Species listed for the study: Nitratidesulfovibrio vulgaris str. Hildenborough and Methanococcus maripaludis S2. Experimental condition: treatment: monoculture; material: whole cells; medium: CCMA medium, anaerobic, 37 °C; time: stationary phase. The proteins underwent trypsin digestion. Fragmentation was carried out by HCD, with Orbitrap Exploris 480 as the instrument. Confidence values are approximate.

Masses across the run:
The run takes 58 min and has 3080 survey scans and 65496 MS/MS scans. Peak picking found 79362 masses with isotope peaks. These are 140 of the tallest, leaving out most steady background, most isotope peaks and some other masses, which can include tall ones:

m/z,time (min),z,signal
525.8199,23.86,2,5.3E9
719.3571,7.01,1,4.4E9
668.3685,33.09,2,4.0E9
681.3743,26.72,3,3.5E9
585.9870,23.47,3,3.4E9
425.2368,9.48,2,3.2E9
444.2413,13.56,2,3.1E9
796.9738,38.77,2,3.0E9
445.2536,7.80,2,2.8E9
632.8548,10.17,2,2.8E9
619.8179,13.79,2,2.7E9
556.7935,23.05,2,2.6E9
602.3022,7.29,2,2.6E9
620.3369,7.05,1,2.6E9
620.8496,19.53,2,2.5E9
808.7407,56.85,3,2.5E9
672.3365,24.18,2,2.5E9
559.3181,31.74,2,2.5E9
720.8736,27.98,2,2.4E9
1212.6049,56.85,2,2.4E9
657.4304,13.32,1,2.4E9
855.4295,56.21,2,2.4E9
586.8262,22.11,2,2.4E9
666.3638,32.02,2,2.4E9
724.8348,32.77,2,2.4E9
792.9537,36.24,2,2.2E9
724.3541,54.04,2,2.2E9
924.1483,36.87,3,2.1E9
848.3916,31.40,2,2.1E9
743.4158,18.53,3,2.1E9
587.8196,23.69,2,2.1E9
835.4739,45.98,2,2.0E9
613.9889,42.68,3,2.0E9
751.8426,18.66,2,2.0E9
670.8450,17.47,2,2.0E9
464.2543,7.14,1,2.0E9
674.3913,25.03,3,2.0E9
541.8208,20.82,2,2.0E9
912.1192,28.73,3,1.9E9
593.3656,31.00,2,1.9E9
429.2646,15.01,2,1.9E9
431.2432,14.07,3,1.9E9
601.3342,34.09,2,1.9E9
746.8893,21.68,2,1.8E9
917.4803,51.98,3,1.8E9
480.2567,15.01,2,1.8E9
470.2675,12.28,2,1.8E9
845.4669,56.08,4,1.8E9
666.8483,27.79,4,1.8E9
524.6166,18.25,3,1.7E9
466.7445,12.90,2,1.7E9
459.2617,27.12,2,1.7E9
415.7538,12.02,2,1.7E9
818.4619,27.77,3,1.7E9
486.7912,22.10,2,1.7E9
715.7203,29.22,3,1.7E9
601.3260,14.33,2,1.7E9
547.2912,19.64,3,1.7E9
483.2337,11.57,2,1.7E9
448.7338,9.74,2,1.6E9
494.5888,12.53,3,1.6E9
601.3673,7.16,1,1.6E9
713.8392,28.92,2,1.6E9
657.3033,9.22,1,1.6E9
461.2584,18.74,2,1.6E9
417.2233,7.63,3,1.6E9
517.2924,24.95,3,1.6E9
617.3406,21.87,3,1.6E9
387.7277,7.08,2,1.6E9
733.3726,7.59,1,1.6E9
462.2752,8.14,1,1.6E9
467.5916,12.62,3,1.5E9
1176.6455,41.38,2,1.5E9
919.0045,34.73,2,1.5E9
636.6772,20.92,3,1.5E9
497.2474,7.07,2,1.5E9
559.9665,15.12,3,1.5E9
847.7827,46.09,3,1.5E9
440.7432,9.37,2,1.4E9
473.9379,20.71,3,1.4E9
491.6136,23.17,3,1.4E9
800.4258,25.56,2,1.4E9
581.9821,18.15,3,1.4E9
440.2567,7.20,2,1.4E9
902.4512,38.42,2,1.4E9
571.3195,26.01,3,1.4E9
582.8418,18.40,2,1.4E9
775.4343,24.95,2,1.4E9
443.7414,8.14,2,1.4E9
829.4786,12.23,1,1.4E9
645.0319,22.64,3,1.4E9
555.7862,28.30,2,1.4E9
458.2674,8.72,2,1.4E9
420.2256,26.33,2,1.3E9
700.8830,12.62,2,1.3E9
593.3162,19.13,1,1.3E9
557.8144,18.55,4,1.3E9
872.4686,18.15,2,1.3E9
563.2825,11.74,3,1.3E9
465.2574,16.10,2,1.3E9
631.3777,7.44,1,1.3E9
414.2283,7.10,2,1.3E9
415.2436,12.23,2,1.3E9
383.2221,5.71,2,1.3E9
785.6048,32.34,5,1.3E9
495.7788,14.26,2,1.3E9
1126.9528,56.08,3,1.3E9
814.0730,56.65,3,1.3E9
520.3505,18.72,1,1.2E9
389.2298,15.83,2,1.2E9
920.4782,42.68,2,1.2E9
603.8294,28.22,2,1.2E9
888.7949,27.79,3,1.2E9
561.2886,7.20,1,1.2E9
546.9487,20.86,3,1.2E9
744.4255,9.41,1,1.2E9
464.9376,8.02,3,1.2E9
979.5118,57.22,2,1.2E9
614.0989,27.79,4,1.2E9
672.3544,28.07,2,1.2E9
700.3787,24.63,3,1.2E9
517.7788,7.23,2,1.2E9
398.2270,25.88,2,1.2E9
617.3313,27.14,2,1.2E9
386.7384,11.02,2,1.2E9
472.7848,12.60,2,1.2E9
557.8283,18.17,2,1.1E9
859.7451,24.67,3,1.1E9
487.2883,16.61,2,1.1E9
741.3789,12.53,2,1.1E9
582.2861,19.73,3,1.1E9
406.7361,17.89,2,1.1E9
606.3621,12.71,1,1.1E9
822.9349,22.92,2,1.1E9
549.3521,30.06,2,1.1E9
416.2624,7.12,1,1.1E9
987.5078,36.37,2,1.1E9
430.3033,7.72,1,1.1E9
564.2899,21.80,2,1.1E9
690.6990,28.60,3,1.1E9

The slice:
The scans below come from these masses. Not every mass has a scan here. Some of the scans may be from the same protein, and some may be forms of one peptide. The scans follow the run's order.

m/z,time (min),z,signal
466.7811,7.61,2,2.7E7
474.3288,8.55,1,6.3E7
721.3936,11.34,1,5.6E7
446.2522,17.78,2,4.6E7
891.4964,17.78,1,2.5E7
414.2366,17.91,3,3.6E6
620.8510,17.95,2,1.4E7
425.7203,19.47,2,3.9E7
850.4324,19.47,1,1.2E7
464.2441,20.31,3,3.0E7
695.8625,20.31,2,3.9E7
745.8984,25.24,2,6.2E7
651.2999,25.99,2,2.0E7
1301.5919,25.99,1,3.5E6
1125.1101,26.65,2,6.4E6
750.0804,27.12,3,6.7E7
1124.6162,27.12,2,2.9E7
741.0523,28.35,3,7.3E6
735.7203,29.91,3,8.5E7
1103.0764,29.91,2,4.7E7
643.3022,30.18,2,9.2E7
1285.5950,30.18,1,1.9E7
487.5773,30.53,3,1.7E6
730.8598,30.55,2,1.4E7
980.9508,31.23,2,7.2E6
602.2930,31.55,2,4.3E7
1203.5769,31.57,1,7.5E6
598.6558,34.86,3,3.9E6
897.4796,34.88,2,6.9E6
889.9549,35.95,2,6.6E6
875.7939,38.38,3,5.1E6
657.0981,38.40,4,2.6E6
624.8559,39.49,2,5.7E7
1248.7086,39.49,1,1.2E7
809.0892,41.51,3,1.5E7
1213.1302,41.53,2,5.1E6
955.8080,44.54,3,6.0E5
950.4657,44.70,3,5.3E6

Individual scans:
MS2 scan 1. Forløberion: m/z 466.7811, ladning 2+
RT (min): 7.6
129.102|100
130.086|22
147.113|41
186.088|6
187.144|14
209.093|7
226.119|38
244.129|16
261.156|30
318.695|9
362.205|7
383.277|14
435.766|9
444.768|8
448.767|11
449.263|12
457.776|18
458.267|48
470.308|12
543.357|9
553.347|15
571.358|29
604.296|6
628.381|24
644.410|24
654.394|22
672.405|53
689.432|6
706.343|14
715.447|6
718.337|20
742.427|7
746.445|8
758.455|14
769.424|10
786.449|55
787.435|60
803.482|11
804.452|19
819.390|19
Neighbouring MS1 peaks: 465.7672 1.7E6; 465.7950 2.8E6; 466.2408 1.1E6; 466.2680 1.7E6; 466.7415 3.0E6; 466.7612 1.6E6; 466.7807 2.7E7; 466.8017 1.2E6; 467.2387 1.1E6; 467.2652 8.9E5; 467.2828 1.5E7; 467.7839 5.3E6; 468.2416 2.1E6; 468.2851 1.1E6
Top candidate: RILSTTNK
How sure: 99%
Matched peaks:
129.102: y1-H2O
130.086: y1-NH3
147.113: y1
244.129: y2-NH3
261.156: y2
362.205: y3
383.277: b3
457.776: precursor-H2O 2+
458.267: precursor-NH3 2+
470.308: b4
553.347: b5-H2O
571.358: b5
644.410: a6
654.394: b6-H2O
672.405: b6
758.455: a7
769.424: b7-NH3
786.449: b7

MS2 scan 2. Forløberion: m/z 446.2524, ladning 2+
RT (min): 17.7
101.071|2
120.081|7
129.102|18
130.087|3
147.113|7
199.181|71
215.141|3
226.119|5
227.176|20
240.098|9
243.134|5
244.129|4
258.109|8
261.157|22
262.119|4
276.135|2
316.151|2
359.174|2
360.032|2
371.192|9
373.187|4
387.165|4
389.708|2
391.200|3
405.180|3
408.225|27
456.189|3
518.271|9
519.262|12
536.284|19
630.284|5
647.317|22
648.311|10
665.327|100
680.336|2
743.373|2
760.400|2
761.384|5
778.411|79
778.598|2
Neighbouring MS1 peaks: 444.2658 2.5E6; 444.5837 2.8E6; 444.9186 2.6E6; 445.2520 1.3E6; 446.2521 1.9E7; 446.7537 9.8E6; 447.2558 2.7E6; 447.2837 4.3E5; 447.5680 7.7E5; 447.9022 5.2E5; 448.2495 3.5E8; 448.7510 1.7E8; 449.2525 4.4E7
Top candidate: ILEQFNK
How sure: 99%
Matched peaks:
101.071: immonium Q
120.081: immonium F
129.102: y1-H2O
130.087: y1-NH3
147.113: y1
199.181: a2
215.141: internal-LE-CO
227.176: b2
240.098: internal-EQ-H2O
243.134: internal-LE
244.129: y2-NH3
258.109: internal-EQ
261.157: y2
262.119: internal-FN
276.135: internal-QF
371.192: internal-LEQ
387.165: internal-EQF-H2O
389.708: y6 2+
391.200: y3-NH3
405.180: internal-EQF
408.225: y3
518.271: y4-H2O
519.262: y4-NH3
536.284: y4
647.317: y5-H2O
665.327: y5
760.400: y6-H2O
761.384: y6-NH3
778.411: y6

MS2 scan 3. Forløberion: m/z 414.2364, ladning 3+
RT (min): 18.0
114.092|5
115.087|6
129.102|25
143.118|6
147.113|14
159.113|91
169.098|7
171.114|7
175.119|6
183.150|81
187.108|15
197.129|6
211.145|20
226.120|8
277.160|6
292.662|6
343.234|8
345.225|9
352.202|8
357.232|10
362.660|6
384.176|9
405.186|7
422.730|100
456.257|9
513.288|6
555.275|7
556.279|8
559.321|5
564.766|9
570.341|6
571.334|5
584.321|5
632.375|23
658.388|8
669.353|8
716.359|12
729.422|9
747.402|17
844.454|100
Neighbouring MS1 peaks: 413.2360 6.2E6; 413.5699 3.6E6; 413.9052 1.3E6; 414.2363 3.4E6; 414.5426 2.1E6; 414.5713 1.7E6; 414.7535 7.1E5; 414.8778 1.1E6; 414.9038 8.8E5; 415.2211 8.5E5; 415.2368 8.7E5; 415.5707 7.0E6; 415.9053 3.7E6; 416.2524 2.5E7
Top candidate: SVPIPDSIREK
How sure: 99%
Matched peaks:
129.102: y1-H2O
147.113: y1
159.113: a2
169.098: b2-H2O
183.150: internal-PI-CO
187.108: b2
197.129: internal-VP
211.145: internal-PI
352.202: y9 3+
422.730: y7 2+
632.375: y5
747.402: y6
844.454: y7

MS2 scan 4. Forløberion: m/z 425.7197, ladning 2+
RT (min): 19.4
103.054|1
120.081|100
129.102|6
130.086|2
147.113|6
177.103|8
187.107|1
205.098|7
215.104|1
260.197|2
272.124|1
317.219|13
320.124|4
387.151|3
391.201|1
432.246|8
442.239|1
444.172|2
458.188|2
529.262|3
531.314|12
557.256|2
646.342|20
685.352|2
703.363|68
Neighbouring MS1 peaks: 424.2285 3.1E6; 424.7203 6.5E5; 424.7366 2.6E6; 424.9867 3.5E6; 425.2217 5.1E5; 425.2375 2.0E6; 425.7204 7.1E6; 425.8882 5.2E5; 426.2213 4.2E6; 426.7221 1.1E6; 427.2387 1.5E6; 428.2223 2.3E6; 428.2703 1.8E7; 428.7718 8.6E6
Top candidate: FGDVDGLK
How sure: 99%
Matched peaks:
120.081: immonium F
129.102: y1-H2O
130.086: y1-NH3
147.113: y1
177.103: a2
187.107: internal-DV-CO
205.098: b2
215.104: internal-DV
260.197: y2
272.124: internal-GDV
317.219: y3
320.124: b3
387.151: internal-GDVD
432.246: y4
531.314: y5
646.342: y6
685.352: y7-H2O
703.363: y7

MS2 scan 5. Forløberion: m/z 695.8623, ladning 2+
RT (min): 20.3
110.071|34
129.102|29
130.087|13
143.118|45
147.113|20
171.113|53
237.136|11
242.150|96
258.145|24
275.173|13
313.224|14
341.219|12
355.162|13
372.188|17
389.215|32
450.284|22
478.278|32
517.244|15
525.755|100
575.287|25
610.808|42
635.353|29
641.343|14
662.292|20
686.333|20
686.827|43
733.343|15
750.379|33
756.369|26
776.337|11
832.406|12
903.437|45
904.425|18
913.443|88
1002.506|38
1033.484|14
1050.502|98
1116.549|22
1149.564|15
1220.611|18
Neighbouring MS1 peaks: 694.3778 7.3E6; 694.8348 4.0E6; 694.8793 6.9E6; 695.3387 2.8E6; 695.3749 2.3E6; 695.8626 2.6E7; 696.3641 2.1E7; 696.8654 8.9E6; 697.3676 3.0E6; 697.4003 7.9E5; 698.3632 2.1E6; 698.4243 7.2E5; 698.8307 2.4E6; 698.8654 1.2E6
Top candidate: AVAVHYDFVNQK
How sure: 99%
Matched peaks:
110.071: immonium H
129.102: y1-H2O
130.087: y1-NH3
143.118: a2
147.113: y1
171.113: b2
237.136: internal-VH
242.150: b3
258.145: y2-NH3
275.173: y2
313.224: a4
341.219: b4
372.188: y3-NH3
389.215: y3
450.284: a5
478.278: b5
517.244: y8-NH3 2+
525.755: y8 2+
575.287: y9 2+
610.808: y10 2+
635.353: y5
641.343: b6
750.379: y6
756.369: b7
903.437: b8
913.443: y7
1002.506: b9
1033.484: y8-NH3
1050.502: y8
1116.549: b10
1149.564: y9
1220.611: y10

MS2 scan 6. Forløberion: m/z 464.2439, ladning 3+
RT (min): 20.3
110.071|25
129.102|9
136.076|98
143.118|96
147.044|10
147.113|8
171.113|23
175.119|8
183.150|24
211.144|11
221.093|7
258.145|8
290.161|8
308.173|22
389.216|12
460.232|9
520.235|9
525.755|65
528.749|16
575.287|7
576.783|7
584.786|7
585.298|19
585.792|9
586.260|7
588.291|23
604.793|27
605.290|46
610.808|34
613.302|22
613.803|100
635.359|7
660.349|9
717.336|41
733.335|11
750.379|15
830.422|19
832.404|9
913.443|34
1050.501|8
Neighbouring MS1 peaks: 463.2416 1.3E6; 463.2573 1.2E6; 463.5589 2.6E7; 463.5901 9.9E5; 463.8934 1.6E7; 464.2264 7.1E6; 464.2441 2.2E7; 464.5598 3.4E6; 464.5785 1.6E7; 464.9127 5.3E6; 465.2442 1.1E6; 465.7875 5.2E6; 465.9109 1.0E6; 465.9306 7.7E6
Same neutral mass as scan 5, in a different charge state and at about the same time. Recurring here: scan 5's y3, y5, y6, y7, y8, y8 2+, y9 2+ and y10 2+.
Top candidate: AVAVHYDFVNQK
How sure: 99%
Matched peaks:
110.071: immonium H
129.102: y1-H2O
136.076: immonium Y
143.118: a2
147.113: y1
171.113: b2
258.145: y2-NH3
308.173: internal-AVH
389.216: y3
525.755: y8 2+
575.287: y9 2+
610.808: y10 2+
613.803: b11-H2O 2+
635.359: y5
750.379: y6
913.443: y7
1050.501: y8

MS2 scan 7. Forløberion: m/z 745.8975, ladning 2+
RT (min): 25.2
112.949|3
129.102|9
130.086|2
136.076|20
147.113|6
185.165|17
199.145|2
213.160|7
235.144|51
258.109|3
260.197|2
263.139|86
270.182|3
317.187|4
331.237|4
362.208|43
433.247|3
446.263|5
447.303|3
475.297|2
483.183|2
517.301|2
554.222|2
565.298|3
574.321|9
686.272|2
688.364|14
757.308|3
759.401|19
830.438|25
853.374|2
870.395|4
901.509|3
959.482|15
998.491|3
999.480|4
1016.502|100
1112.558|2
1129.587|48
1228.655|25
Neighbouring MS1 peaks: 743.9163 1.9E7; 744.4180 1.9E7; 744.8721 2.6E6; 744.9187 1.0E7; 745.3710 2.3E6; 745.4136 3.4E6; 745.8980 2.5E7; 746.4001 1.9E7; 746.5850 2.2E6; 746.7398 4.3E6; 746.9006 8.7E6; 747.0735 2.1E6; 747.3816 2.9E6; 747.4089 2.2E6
Top candidate: YVVIGEAANGADAIK
How sure: 99%
Matched peaks:
129.102: y1-H2O
130.086: y1-NH3
136.076: immonium Y
147.113: y1
185.165: internal-VI-CO
199.145: internal-VV
213.160: internal-VI
235.144: a2
258.109: internal-GEA
260.197: y2
263.139: b2
270.182: internal-VIG
331.237: y3
362.208: b3
446.263: y4
475.297: b4
517.301: y5
565.298: y12 2+
574.321: y6
688.364: y7
759.401: y8
830.438: y9
959.482: y10
998.491: y11-H2O
999.480: y11-NH3
1016.502: y11
1112.558: y12-NH3
1129.587: y12
1228.655: y13

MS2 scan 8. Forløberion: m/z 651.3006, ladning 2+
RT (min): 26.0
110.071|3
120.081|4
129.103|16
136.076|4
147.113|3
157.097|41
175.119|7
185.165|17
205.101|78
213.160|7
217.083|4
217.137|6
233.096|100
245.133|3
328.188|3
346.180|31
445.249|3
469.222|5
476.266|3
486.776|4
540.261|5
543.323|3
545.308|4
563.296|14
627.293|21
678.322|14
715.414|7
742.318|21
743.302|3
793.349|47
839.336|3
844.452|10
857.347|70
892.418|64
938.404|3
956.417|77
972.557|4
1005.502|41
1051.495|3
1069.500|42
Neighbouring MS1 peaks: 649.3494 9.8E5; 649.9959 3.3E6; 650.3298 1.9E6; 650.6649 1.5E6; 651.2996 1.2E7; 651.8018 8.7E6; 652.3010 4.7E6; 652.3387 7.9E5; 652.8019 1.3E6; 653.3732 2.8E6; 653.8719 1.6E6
Top candidate: TMIVDDSAFM[+15.9949]R
How sure: 99%
Matched peaks:
120.081: immonium F
175.119: y1
185.165: internal-IV-CO
205.101: a2
213.160: internal-IV
217.137: internal-MI-CO
233.096: b2
245.133: internal-MI
328.188: internal-IVD
346.180: b3
445.249: b4
469.222: y3
476.266: y4-CH4SO
540.261: y4
563.296: y5-CH4SO
627.293: y5
678.322: y6-CH4SO
742.318: y6
793.349: y7-CH4SO
839.336: y7-H2O
857.347: y7
892.418: y8-CH4SO
938.404: y8-H2O
956.417: y8
1005.502: y9-CH4SO
1051.495: y9-H2O
1069.500: y9

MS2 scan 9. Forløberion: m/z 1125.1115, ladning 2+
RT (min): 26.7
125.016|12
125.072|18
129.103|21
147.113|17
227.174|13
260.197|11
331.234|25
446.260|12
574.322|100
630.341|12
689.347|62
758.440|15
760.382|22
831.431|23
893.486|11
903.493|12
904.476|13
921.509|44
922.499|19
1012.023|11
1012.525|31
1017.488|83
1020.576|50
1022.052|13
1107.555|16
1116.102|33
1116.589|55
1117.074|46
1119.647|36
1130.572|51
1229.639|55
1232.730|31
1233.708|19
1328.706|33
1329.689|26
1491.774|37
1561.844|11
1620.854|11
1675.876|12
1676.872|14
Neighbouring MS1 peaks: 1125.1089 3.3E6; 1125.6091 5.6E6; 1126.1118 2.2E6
Against scan 7, the neutral mass is about 758.43 Da heavier. The peaks in common include that scan's y1, y2, y3, y4 and y6.
Top candidate: ILSTTNKYVVIGEAAN[+0.9840]GADAIK
How sure: 99%
Matched peaks:
129.103: y1-H2O
147.113: y1
227.174: b2
260.197: y2
331.234: y3
446.260: y4
574.322: y6
630.341: b6
689.347: y7
758.440: b7
760.382: y8
831.431: y9
893.486: b18-H2O 2+
903.493: b8-H2O
904.476: b8-NH3
921.509: b8
1012.023: y20 2+
1017.488: y11
1020.576: b9
1116.102: precursor-H2O 2+
1116.589: precursor-NH3 2+
1119.647: b10
1130.572: y12
1229.639: y13
1232.730: b11
1328.706: y14
1491.774: y15
1675.876: b16
1676.872: b16 M+1

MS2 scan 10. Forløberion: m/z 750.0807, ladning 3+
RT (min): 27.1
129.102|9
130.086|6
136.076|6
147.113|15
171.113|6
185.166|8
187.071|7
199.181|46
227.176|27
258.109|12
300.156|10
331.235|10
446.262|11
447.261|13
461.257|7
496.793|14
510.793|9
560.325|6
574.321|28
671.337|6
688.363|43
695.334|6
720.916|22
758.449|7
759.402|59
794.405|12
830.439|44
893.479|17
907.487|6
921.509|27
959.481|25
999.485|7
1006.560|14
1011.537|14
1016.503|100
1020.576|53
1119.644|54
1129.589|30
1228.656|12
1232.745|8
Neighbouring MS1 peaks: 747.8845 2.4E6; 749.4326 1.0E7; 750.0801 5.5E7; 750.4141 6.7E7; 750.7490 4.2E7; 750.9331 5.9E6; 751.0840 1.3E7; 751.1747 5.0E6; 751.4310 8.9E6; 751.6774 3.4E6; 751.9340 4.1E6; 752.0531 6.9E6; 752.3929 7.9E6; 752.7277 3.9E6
Relative to scan 9, this peptide measures about 0.99 Da lighter. Recurring here: that scan's b7, b8, b9, b10, y1, y3, y4 and y6. Moved by the same mass: scan 9's y7 to 688.363, y8 to 759.402, y9 to 830.439, y11 to 1016.503, y12 to 1129.589.
Top candidate: ILSTTNKYVVIGEAANGADAIK
How sure: 99%
Matched peaks:
129.102: y1-H2O
130.086: y1-NH3
136.076: immonium Y
147.113: y1
171.113: internal-IG
187.071: internal-GE
199.181: a2
227.176: b2
258.109: internal-GEA
300.156: internal-IGE
331.235: y3
446.262: y4
461.257: b8 2+
510.793: b9 2+
560.325: b10 2+
574.321: y6
671.337: y7-NH3
688.363: y7
758.449: b7
759.402: y8
830.439: y9
893.479: b18-NH3 2+
921.509: b8
959.481: y10
999.485: y11-NH3
1011.537: y20 2+
1016.503: y11
1020.576: b9
1119.644: b10
1129.589: y12
1228.656: y13

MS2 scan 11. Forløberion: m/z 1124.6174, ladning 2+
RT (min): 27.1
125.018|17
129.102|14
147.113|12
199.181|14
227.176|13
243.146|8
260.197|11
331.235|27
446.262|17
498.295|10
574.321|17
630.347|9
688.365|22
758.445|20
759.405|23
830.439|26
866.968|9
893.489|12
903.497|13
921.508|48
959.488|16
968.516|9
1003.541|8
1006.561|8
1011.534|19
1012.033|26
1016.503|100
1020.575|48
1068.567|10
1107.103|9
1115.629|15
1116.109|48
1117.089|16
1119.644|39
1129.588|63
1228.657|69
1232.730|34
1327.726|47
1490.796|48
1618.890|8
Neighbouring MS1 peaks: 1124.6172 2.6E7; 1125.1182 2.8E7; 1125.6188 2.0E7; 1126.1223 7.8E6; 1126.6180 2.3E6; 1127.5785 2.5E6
Same neutral mass as scan 10, in a different charge state and at about the same time. The peaks in common include that scan's y7, y8, y9, y10, y11, y12, y13 and y20 2+.
Top candidate: ILSTTNKYVVIGEAANGADAIK
How sure: 99%
Matched peaks:
129.102: y1-H2O
147.113: y1
199.181: a2
227.176: b2
243.146: internal-NK
260.197: y2
331.235: y3
446.262: y4
498.295: b5-H2O
574.321: y6
630.347: b6
688.365: y7
758.445: b7
759.405: y8
830.439: y9
866.968: y17 2+
903.497: b8-H2O
921.508: b8
959.488: y10
1003.541: b9-NH3
1011.534: y20 2+
1012.033: y20 2+ M+1
1016.503: y11
1020.575: b9
1116.109: precursor-NH3 2+
1119.644: b10
1129.588: y12
1228.657: y13
1232.730: b11
1327.726: y14
1490.796: y15
1618.890: y16

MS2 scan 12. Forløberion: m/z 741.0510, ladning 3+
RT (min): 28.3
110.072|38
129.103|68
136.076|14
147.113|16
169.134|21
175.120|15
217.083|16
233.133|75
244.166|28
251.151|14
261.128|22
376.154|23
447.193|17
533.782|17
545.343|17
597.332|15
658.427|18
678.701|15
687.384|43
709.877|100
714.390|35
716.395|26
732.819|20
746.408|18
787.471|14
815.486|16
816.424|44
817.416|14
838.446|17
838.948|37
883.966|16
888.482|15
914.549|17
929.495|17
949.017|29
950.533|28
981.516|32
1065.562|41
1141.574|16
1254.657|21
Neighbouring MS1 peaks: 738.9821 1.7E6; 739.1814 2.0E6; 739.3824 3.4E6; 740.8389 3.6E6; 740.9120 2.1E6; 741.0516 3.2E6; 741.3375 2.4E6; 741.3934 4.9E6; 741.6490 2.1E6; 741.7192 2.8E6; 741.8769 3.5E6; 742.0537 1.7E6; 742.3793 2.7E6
Top candidate: M[+15.9949]IDAVNAGADGYIVKPFQAPK
How sure: 99%
Matched peaks:
129.103: y1-H2O
136.076: immonium Y
147.113: y1
233.133: a2
244.166: y2
261.128: b2
376.154: b3
447.193: b4
687.384: y6
815.486: y7
838.446: y16 2+
914.549: y8

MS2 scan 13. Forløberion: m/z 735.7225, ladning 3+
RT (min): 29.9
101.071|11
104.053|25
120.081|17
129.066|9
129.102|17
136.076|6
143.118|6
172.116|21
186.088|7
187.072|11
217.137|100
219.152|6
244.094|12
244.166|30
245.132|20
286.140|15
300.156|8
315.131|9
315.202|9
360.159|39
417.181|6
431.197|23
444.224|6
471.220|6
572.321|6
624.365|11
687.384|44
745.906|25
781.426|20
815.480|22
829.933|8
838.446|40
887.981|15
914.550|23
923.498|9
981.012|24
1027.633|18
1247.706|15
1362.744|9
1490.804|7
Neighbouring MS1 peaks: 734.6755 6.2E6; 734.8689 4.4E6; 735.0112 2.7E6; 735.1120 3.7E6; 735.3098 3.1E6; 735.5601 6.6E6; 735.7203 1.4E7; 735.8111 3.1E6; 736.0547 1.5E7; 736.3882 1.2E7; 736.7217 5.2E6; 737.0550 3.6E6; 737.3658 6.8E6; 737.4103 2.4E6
Against scan 12, this peptide measures about 15.99 Da lighter. Shared peaks include scan 12's y2, y6, y7, y8 and y16 2+. Moved by the same mass: scan 12's b3 to 360.159, b4 to 431.197.
Top candidate: MIDAVNAGADGYIVKPFQAPK
How sure: 99%
Matched peaks:
101.071: immonium Q
104.053: immonium M
120.081: immonium F
129.066: internal-AG
129.102: y1-H2O
136.076: immonium Y
186.088: internal-NA
187.072: internal-DA
217.137: a2
244.094: internal-GAD
244.166: y2
245.132: b2
286.140: internal-DAV
300.156: internal-IDA
315.131: internal-AGAD
315.202: y3
360.159: b3
431.197: b4
444.224: internal-PFQA
624.365: y11 2+
687.384: y6
745.906: y14 2+
781.426: y15 2+
815.480: y7
829.933: y16-NH3 2+
838.446: y16 2+
887.981: y17 2+
914.550: y8
923.498: y18 2+
981.012: y19 2+
1027.633: y9
1247.706: y11
1362.744: y12
1490.804: y14

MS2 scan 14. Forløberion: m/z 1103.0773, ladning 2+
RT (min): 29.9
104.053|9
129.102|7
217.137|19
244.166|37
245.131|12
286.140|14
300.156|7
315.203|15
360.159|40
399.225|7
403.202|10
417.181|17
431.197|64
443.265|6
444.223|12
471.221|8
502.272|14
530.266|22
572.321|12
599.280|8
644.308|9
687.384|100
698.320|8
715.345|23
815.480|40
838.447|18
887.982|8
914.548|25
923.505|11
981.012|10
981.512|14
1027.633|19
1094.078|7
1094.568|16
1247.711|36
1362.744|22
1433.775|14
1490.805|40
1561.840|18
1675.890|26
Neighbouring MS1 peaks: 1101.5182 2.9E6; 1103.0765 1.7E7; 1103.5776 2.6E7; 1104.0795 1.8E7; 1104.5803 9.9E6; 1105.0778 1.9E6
Same neutral mass as scan 13, at another charge and at about the same time. Recurring here: scan 13's y9, y11, y12, y14, y16 2+, y17 2+, y18 2+ and y19 2+.
Top candidate: MIDAVNAGADGYIVKPFQAPK
How sure: 99%
Matched peaks:
104.053: immonium M
129.102: y1-H2O
217.137: a2
244.166: y2
245.131: b2
286.140: internal-DAV
300.156: internal-IDA
315.203: y3
360.159: b3
399.225: internal-IDAV
403.202: a4
431.197: b4
443.265: y4
444.223: internal-PFQA
502.272: a5
530.266: b5
644.308: b6
687.384: y6
698.320: b7-NH3
715.345: b7
815.480: y7
838.447: y16 2+
887.982: y17 2+
914.548: y8
923.505: y18 2+
981.012: y19 2+
981.512: y19 2+ M+1
1027.633: y9
1094.078: precursor-H2O 2+
1094.568: precursor-NH3 2+
1247.711: y11
1362.744: y12
1433.775: y13
1490.805: y14
1561.840: y15
1675.890: y16

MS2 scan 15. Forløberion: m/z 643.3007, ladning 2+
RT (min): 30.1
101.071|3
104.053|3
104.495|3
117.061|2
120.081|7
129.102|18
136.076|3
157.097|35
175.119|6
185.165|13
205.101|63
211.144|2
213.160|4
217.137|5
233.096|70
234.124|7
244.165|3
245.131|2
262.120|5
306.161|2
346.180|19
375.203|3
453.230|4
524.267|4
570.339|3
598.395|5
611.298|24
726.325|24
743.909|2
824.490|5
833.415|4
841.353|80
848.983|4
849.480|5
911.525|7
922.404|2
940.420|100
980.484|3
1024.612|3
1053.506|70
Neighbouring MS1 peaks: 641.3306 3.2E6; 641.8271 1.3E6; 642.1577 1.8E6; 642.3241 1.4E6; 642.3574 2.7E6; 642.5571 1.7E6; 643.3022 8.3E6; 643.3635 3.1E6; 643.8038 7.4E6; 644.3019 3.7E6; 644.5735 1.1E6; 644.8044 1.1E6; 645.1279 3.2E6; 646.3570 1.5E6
Relative to scan 8, the neutral mass is about 16.00 Da lighter. Shared peaks include scan 8's b2, b3 and y1. Moved by the same mass: that scan's y3 to 453.230, y4 to 524.267, y5 to 611.298, y6 to 726.325, y7 to 841.353.
Top candidate: TMIVDDSAFMR
How sure: 99%
Matched peaks:
104.053: immonium M
120.081: immonium F
175.119: y1
185.165: internal-IV-CO
205.101: a2
213.160: internal-IV
217.137: internal-MI-CO
233.096: b2
245.131: internal-MI
306.161: y2
346.180: b3
453.230: y3
524.267: y4
611.298: y5
726.325: y6
841.353: y7
922.404: y8-H2O
940.420: y8
1053.506: y9

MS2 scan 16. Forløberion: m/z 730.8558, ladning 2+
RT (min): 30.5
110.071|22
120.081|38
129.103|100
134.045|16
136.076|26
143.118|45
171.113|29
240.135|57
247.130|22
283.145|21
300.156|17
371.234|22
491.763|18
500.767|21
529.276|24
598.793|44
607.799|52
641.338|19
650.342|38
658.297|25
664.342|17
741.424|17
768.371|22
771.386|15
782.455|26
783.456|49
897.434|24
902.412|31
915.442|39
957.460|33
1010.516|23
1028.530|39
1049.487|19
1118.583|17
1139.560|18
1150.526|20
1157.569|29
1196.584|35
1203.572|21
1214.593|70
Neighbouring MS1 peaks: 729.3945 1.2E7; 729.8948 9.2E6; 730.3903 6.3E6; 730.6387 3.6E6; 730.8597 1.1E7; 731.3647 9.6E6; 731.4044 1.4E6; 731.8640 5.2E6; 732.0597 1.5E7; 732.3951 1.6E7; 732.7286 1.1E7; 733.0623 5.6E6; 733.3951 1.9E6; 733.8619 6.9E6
Top candidate: EKLMEHFIEGID
How sure: 90%
Matched peaks:
110.071: immonium H
120.081: immonium F
134.045: y1
143.118: internal-GI-CO
171.113: internal-GI
240.135: b2-H2O
247.130: y2
300.156: internal-IEG
371.234: b3
598.793: b10-H2O 2+
607.799: b10 2+
664.342: b11 2+
768.371: b6
897.434: b7-H2O
915.442: b7
1010.516: b8-H2O
1028.530: b8
1139.560: b9-H2O
1157.569: b9
1196.584: b10-H2O
1203.572: y10
1214.593: b10

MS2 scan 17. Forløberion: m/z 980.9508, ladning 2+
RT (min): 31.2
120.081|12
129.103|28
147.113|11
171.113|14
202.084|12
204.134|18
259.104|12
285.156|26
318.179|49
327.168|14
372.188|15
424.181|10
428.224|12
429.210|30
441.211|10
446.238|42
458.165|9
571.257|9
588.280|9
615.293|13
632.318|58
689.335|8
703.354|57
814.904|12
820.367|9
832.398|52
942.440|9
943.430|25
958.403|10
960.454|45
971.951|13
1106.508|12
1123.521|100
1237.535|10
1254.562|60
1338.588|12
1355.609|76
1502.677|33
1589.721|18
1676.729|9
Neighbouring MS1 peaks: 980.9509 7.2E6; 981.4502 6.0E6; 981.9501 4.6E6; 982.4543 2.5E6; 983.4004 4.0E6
Top candidate: IGNSSFTMYQEAWQNGK
How sure: 99%
Matched peaks:
120.081: immonium F
129.103: y1-H2O
147.113: y1
171.113: b2
202.084: internal-NS
204.134: y2
259.104: internal-GNS
285.156: b3
318.179: y3
372.188: b4
428.224: y4-H2O
429.210: y4-NH3
441.211: b5-H2O
446.238: y4
588.280: b6-H2O
615.293: y5-NH3
632.318: y5
703.354: y6
820.367: b8-H2O
832.398: y7
942.440: y8-H2O
943.430: y8-NH3
960.454: y8
971.951: precursor-H2O 2+
1123.521: y9
1237.535: y10-NH3
1254.562: y10
1338.588: y11-NH3
1355.609: y11
1502.677: y12
1589.721: y13
1676.729: y14

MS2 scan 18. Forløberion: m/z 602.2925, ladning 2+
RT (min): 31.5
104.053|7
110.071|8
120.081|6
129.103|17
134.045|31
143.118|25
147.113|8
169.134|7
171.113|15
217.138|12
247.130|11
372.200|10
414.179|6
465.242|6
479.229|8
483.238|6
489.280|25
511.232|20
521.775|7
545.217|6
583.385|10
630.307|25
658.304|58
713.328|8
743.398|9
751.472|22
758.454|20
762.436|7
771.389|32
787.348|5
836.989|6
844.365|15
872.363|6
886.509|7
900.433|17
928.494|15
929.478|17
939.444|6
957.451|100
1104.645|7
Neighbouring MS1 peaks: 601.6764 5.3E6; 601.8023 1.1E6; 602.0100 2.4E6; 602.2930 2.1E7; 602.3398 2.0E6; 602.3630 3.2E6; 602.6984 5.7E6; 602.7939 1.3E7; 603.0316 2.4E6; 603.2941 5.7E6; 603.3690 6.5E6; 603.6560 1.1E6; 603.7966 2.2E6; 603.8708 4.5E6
Against scan 16, this peptide measures about 257.13 Da lighter. Shared peaks include that scan's y1 and y2. Shifted by that mass: that scan's b6 to 511.232 (b4 here), b7 to 658.304 (b5 here), b8 to 771.389 (b6 here), b9 to 900.433 (b7 here), b10 to 957.451 (b8 here).
Top candidate: LMEHFIEGID
How sure: 99%
Matched peaks:
104.053: immonium M
110.071: immonium H
120.081: immonium F
134.045: y1
143.118: internal-GI-CO
171.113: internal-GI
217.138: a2
247.130: y2
414.179: internal-EHF
479.229: b8 2+
483.238: a4
511.232: b4
545.217: internal-MEHF
630.307: a5
658.304: b5
743.398: a6
771.389: b6
900.433: b7
939.444: b8-H2O
957.451: b8
Apparently also in the isolation window: KLDILPAPAQGVIGVASR (3+, m/z 602.36): y5 489.280, b5 583.385, b7 751.472, y8 758.454, y9 886.509, b11 1104.645

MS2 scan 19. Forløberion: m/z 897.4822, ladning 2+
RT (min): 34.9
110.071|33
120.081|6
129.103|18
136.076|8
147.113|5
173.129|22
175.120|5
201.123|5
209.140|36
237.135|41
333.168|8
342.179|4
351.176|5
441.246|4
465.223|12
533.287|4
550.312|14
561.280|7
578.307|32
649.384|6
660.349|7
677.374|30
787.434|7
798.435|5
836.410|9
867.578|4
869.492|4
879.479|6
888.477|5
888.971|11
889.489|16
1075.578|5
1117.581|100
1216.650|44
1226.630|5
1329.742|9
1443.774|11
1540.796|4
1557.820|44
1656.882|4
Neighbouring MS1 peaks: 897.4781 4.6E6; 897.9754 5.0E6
Top candidate: HVNNIVPAIWFEQAR
How sure: 99%
Matched peaks:
110.071: immonium H
120.081: immonium F
175.120: y1
209.140: a2
237.135: b2
333.168: b3-H2O
342.179: internal-NNI
351.176: b3
441.246: internal-VNNI
465.223: b4
550.312: a5
561.280: b5-NH3
578.307: b5
649.384: a6
660.349: b6-NH3
677.374: b6
836.410: y6
888.477: precursor-H2O 2+
888.971: precursor-NH3 2+
1117.581: y9
1216.650: y10
1329.742: y11
1443.774: y12
1540.796: y13-NH3
1557.820: y13
1656.882: y14

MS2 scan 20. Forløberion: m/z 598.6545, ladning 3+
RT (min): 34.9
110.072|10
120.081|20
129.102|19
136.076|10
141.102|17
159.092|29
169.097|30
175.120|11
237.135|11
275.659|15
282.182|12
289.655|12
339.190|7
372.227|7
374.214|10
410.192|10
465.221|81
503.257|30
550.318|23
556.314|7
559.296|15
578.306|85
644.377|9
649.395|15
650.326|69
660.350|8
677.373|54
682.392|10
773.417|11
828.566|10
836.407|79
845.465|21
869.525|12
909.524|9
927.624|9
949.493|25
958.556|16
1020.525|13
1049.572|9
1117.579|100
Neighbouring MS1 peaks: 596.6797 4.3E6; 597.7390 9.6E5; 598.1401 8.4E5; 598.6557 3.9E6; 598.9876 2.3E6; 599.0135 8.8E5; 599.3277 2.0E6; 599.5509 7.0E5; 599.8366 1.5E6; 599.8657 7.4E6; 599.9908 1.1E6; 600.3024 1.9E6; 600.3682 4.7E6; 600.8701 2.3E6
Same neutral mass as scan 19, in a different charge state and at about the same time. Shared peaks include scan 19's b2, b4, b5, b6, y1, y6 and y9.
Top candidate: HVNNIVPAIWFEQAR
How sure: 99%
Matched peaks:
110.072: immonium H
120.081: immonium F
141.102: internal-PA-CO
159.092: immonium W
169.097: internal-PA
175.120: y1
237.135: b2
282.182: internal-PAI
289.655: b5 2+
339.190: b6 2+
374.214: y3
410.192: y6-NH3 2+
465.221: b4
503.257: y4
559.296: y9 2+
578.306: b5
650.326: y5
660.350: b6-NH3
677.373: b6
836.407: y6
845.465: b8
949.493: y7
958.556: b9
1020.525: y8
1117.579: y9

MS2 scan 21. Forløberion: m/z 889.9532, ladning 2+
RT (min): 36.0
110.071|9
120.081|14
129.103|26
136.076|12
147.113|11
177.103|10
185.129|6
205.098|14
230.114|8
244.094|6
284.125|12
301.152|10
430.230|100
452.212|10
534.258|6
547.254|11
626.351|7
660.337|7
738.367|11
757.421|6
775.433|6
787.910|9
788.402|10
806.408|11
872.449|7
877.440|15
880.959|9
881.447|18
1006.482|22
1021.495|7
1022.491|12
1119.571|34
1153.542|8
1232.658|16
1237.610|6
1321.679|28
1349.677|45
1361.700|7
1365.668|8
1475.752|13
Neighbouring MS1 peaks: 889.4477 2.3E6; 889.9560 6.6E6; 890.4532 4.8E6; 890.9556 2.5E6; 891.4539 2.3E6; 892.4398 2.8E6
Top candidate: unidentified

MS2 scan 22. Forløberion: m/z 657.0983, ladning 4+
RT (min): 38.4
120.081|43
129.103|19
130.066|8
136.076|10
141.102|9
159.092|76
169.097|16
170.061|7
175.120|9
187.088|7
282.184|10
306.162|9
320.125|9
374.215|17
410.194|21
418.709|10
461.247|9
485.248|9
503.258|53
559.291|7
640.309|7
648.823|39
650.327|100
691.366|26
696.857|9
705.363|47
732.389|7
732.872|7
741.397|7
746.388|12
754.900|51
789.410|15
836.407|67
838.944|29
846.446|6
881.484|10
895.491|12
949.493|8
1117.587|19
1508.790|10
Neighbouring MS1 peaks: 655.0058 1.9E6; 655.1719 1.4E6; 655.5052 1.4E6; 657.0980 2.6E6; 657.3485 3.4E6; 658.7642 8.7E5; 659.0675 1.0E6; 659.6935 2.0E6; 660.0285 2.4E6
Compared with scan 19, the neutral mass is about 831.41 Da heavier. Recurring here: that scan's y1, y6 and y9. Shifted by that mass: scan 19's b6 to 1508.790 (b14 here).
Top candidate: FGDVDGLKHVNNIVPAIWFEQAR
How sure: 99%
Matched peaks:
120.081: immonium F
141.102: internal-PA-CO
159.092: immonium W
169.097: internal-PA
175.120: y1
187.088: b2-H2O
282.184: internal-PAI
320.125: b3
374.215: y3
410.194: y6-NH3 2+
418.709: y6 2+
485.248: b9 2+
503.258: y4
559.291: y9 2+
640.309: b12-NH3 2+
648.823: b12 2+
650.327: y5
696.857: b13-NH3 2+
705.363: b13 2+
746.388: b14-NH3 2+
754.900: b14 2+
836.407: y6
838.944: b16 2+
895.491: b17 2+
949.493: y7
1117.587: y9
1508.790: b14

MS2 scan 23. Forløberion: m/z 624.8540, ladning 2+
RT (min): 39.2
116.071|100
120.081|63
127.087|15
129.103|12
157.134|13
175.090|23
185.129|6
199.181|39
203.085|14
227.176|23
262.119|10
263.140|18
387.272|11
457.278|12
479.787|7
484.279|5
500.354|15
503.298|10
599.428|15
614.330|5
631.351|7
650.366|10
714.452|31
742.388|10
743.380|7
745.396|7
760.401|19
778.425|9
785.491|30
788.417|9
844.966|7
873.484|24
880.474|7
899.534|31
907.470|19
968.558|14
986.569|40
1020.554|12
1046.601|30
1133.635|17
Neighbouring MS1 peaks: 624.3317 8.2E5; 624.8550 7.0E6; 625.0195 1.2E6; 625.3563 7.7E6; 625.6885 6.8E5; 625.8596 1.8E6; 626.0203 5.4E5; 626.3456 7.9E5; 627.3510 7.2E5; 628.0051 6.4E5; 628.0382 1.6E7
Top candidate: ILEQFNKLFP
How sure: 99%
Matched peaks:
116.071: y1
120.081: immonium F
199.181: a2
227.176: b2
262.119: internal-FN
263.140: y2
484.279: b4
503.298: internal-FNKL
631.351: b5
745.396: b6
873.484: b7
968.558: b8-H2O
986.569: b8
1133.635: b9

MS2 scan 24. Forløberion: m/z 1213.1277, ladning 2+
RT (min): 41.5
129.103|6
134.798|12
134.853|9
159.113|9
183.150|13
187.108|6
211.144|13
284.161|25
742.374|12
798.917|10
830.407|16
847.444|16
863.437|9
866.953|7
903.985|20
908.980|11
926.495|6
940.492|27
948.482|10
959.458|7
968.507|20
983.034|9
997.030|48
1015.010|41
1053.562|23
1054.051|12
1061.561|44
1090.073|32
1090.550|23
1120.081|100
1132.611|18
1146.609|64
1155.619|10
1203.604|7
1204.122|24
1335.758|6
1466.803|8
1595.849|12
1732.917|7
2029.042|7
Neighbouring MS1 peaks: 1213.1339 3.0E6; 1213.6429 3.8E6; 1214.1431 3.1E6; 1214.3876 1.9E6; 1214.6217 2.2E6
Against scan 16, this peptide measures about 964.54 Da heavier. Moved by the same mass, divided by the ion's charge: that scan's b3 to 1335.758 (b12 here), b6 to 1732.917 (b15 here), b10 2+ to 1090.073 (b19 2+ here), b11 2+ to 1146.609 (b20 2+ here).
Top candidate: SVPIPDSIREKLMEHFIEGID
How sure: 99%
Matched peaks:
159.113: a2
183.150: internal-PI-CO
187.108: b2
211.144: internal-PI
284.161: b3
830.407: y7
866.953: b15 2+
908.980: y15 2+
940.492: b16 2+
959.458: y8
997.030: b17 2+
1015.010: y17 2+
1061.561: b18 2+
1090.073: b19 2+
1120.081: y19 2+
1146.609: b20 2+
1204.122: precursor-H2O 2+
1335.758: b12
1466.803: b13
1595.849: b14
1732.917: b15
2029.042: y17

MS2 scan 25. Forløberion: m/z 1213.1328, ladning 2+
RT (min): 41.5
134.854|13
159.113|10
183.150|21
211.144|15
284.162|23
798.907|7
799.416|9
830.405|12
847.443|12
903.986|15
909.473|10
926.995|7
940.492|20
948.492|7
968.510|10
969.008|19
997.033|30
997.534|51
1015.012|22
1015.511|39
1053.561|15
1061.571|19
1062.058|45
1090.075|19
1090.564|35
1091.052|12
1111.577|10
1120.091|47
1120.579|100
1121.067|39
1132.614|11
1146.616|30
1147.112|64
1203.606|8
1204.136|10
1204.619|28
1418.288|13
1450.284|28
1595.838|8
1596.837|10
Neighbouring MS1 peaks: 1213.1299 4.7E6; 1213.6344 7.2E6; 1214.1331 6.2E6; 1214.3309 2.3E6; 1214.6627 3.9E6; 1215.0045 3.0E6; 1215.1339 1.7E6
The same precursor as scan 24 and at about the same time. Recurring here: scan 24's b16 2+, b17 2+, b18 2+, b19 2+, b20 2+, y7, y17 2+ and y19 2+.
Top candidate: SVPIPDSIREKLMEHFIEGID
How sure: 90%
Matched peaks:
159.113: a2
284.162: b3
830.405: y7
940.492: b16 2+
997.033: b17 2+
997.534: b17 2+ M+1
1015.012: y17 2+
1015.511: y17 2+ M+1
1061.571: b18 2+
1090.075: b19 2+
1111.577: y19-NH3 2+
1120.091: y19 2+
1146.616: b20 2+
1147.112: b20 2+ M+1
1204.136: precursor-H2O 2+
1204.619: precursor-NH3 2+
1595.838: b14
1596.837: b14 M+1

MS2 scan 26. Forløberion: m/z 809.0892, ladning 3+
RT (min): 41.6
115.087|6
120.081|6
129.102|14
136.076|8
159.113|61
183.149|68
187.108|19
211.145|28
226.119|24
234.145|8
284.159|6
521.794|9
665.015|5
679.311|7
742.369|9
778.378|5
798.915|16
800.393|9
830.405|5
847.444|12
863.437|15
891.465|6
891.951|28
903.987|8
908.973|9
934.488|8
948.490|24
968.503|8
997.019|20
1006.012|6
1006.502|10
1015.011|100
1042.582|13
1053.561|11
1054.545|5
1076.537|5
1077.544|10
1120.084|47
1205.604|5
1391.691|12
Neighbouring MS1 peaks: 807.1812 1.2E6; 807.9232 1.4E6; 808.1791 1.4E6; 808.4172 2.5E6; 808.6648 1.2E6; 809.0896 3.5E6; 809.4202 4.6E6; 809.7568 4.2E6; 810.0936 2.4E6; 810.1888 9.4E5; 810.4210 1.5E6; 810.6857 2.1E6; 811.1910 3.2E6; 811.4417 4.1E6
The same neutral mass as scan 24, in a different charge state and at about the same time. The peaks in common include that scan's b2, b3, b17 2+, y7, y15 2+, y17 2+ and y19 2+.
Top candidate: SVPIPDSIREKLMEHFIEGID
How sure: 90%
Matched peaks:
120.081: immonium F
159.113: a2
183.149: internal-PI-CO
187.108: b2
211.145: internal-PI
284.159: b3
800.393: y13-NH3 2+
830.405: y7
908.973: y15 2+
997.019: b17 2+
1006.012: y17-H2O 2+
1006.502: y17-NH3 2+
1015.011: y17 2+
1077.544: b10-NH3
1120.084: y19 2+

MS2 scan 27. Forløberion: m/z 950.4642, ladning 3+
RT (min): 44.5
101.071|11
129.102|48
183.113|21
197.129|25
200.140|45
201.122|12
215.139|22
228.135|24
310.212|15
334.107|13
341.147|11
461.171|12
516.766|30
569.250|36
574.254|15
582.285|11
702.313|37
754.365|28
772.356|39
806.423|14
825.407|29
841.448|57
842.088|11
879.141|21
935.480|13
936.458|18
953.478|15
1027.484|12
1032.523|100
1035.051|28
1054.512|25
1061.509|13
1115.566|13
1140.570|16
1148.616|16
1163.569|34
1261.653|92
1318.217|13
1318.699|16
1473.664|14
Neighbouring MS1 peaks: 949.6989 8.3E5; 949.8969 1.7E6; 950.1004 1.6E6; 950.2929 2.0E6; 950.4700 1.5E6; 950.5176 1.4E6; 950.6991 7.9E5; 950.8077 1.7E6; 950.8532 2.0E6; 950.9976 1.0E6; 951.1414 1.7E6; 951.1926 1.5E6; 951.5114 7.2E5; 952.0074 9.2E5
Top candidate: MAEELQPDLISMDIVMPETDGITATK with an M+1 precursor
How sure: 90%
Matched peaks:
101.071: immonium Q
129.102: y1-H2O
334.107: internal-SMD
341.147: internal-QPD
461.171: b4
516.766: y10 2+
574.254: b5
582.285: y11 2+
702.313: b6
806.423: y8
935.480: y9
1027.484: b9
1032.523: y10
1140.570: b10
1163.569: y11
1473.664: b13

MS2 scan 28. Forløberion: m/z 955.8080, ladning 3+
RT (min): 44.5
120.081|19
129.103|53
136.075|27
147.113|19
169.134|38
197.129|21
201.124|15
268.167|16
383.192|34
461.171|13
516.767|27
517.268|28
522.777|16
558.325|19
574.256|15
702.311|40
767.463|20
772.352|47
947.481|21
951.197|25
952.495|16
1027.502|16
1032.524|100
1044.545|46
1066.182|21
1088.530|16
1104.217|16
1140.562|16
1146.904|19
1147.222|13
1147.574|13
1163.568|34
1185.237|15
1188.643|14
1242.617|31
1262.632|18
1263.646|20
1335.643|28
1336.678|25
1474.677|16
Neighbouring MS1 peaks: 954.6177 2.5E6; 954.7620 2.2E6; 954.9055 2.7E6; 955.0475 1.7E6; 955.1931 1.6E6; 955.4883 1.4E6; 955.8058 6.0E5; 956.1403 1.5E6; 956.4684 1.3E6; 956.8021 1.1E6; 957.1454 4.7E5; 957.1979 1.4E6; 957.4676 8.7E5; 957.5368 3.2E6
Top candidate: MAEELQPDLISM[+15.9949]DIVMPETDGITATK with an M+1 precursor
How sure: 80%
Competing matches: MAEELKPDLISM[+15.9949]DIVMPETDGITATK with an M+1 precursor 5%
Matched peaks for the first candidate:
129.103: y1-H2O
147.113: y1
461.171: b4
516.767: y10 2+
517.268: y10 2+ M+1
574.256: b5
702.311: b6
1032.524: y10
1140.562: b10
1163.568: y11
1262.632: y12
1263.646: y12 M+1

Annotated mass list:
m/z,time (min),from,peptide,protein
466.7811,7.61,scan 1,RILSTTNK,cheY
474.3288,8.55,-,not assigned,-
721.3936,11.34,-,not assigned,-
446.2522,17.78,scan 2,ILEQFNK,cheY
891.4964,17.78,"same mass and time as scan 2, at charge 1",ILEQFNK,cheY
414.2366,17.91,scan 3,SVPIPDSIREK,Acyl-CoA thioester hydrolase (Q6LZQ7)
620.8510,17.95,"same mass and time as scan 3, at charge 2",SVPIPDSIREK,Acyl-CoA thioester hydrolase (Q6LZQ7)
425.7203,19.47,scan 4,FGDVDGLK,Acyl-CoA thioester hydrolase (Q6LZQ7)
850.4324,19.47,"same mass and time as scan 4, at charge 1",FGDVDGLK,Acyl-CoA thioester hydrolase (Q6LZQ7)
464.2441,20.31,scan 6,AVAVHYDFVNQK,Acyl-CoA thioester hydrolase (Q6LZQ7)
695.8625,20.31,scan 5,AVAVHYDFVNQK,Acyl-CoA thioester hydrolase (Q6LZQ7)
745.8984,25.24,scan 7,YVVIGEAANGADAIK,cheY
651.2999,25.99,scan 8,TMIVDDSAFM[+15.9949]R,cheY
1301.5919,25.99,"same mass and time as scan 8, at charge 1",TMIVDDSAFM[+15.9949]R,cheY
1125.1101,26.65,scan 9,ILSTTNKYVVIGEAAN[+0.9840]GADAIK,cheY
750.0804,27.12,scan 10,ILSTTNKYVVIGEAANGADAIK,cheY
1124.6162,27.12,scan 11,ILSTTNKYVVIGEAANGADAIK,cheY
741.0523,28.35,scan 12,M[+15.9949]IDAVNAGADGYIVKPFQAPK,cheY
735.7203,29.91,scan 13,MIDAVNAGADGYIVKPFQAPK,cheY
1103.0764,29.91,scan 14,MIDAVNAGADGYIVKPFQAPK,cheY
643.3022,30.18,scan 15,TMIVDDSAFMR,cheY
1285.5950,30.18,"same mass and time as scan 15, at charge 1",TMIVDDSAFMR,cheY
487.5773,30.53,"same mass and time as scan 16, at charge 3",EKLMEHFIEGID,Acyl-CoA thioester hydrolase (Q6LZQ7)
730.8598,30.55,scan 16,EKLMEHFIEGID,Acyl-CoA thioester hydrolase (Q6LZQ7)
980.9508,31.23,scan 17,IGNSSFTMYQEAWQNGK,Acyl-CoA thioester hydrolase (Q6LZQ7)
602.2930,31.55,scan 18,LMEHFIEGID,Acyl-CoA thioester hydrolase (Q6LZQ7)
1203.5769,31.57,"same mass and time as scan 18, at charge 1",LMEHFIEGID,Acyl-CoA thioester hydrolase (Q6LZQ7)
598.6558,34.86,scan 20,HVNNIVPAIWFEQAR,Acyl-CoA thioester hydrolase (Q6LZQ7)
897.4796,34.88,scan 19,HVNNIVPAIWFEQAR,Acyl-CoA thioester hydrolase (Q6LZQ7)
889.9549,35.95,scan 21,not assigned,-
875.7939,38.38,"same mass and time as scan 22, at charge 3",FGDVDGLKHVNNIVPAIWFEQAR,Acyl-CoA thioester hydrolase (Q6LZQ7)
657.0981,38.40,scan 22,FGDVDGLKHVNNIVPAIWFEQAR,Acyl-CoA thioester hydrolase (Q6LZQ7)
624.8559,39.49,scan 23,ILEQFNKLFP,cheY
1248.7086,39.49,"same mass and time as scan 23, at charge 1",ILEQFNKLFP,cheY
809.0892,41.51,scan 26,SVPIPDSIREKLMEHFIEGID,Acyl-CoA thioester hydrolase (Q6LZQ7)
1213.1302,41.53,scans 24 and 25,SVPIPDSIREKLMEHFIEGID,Acyl-CoA thioester hydrolase (Q6LZQ7)
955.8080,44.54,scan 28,MAEELQPDLISM[+15.9949]DIVMPETDGITATK with an M+1 precursor (uncertain),"cheY, if the peptide is right"
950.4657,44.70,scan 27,MAEELQPDLISMDIVMPETDGITATK with an M+1 precursor,cheY

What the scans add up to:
- Scans 1, 2, 7, 8, 9, 10, 11, 12, 13, 14, 15, 23 and 27: 8 peptides of Chemotaxis protein CheY (cheY, Q6LYQ5). These scans cover residues 7-17, 22-70 and 93-123 of its 123 residues. Scan 28 may belong here too.
- Scans 3, 4, 5, 6, 16, 17, 18, 19, 20, 22, 24, 25 and 26: 9 peptides of Acyl-CoA thioester hydrolase (MMP0567, Q6LZQ7). These scans cover residues 10-32, 80-96 and 103-135 of its 135 residues.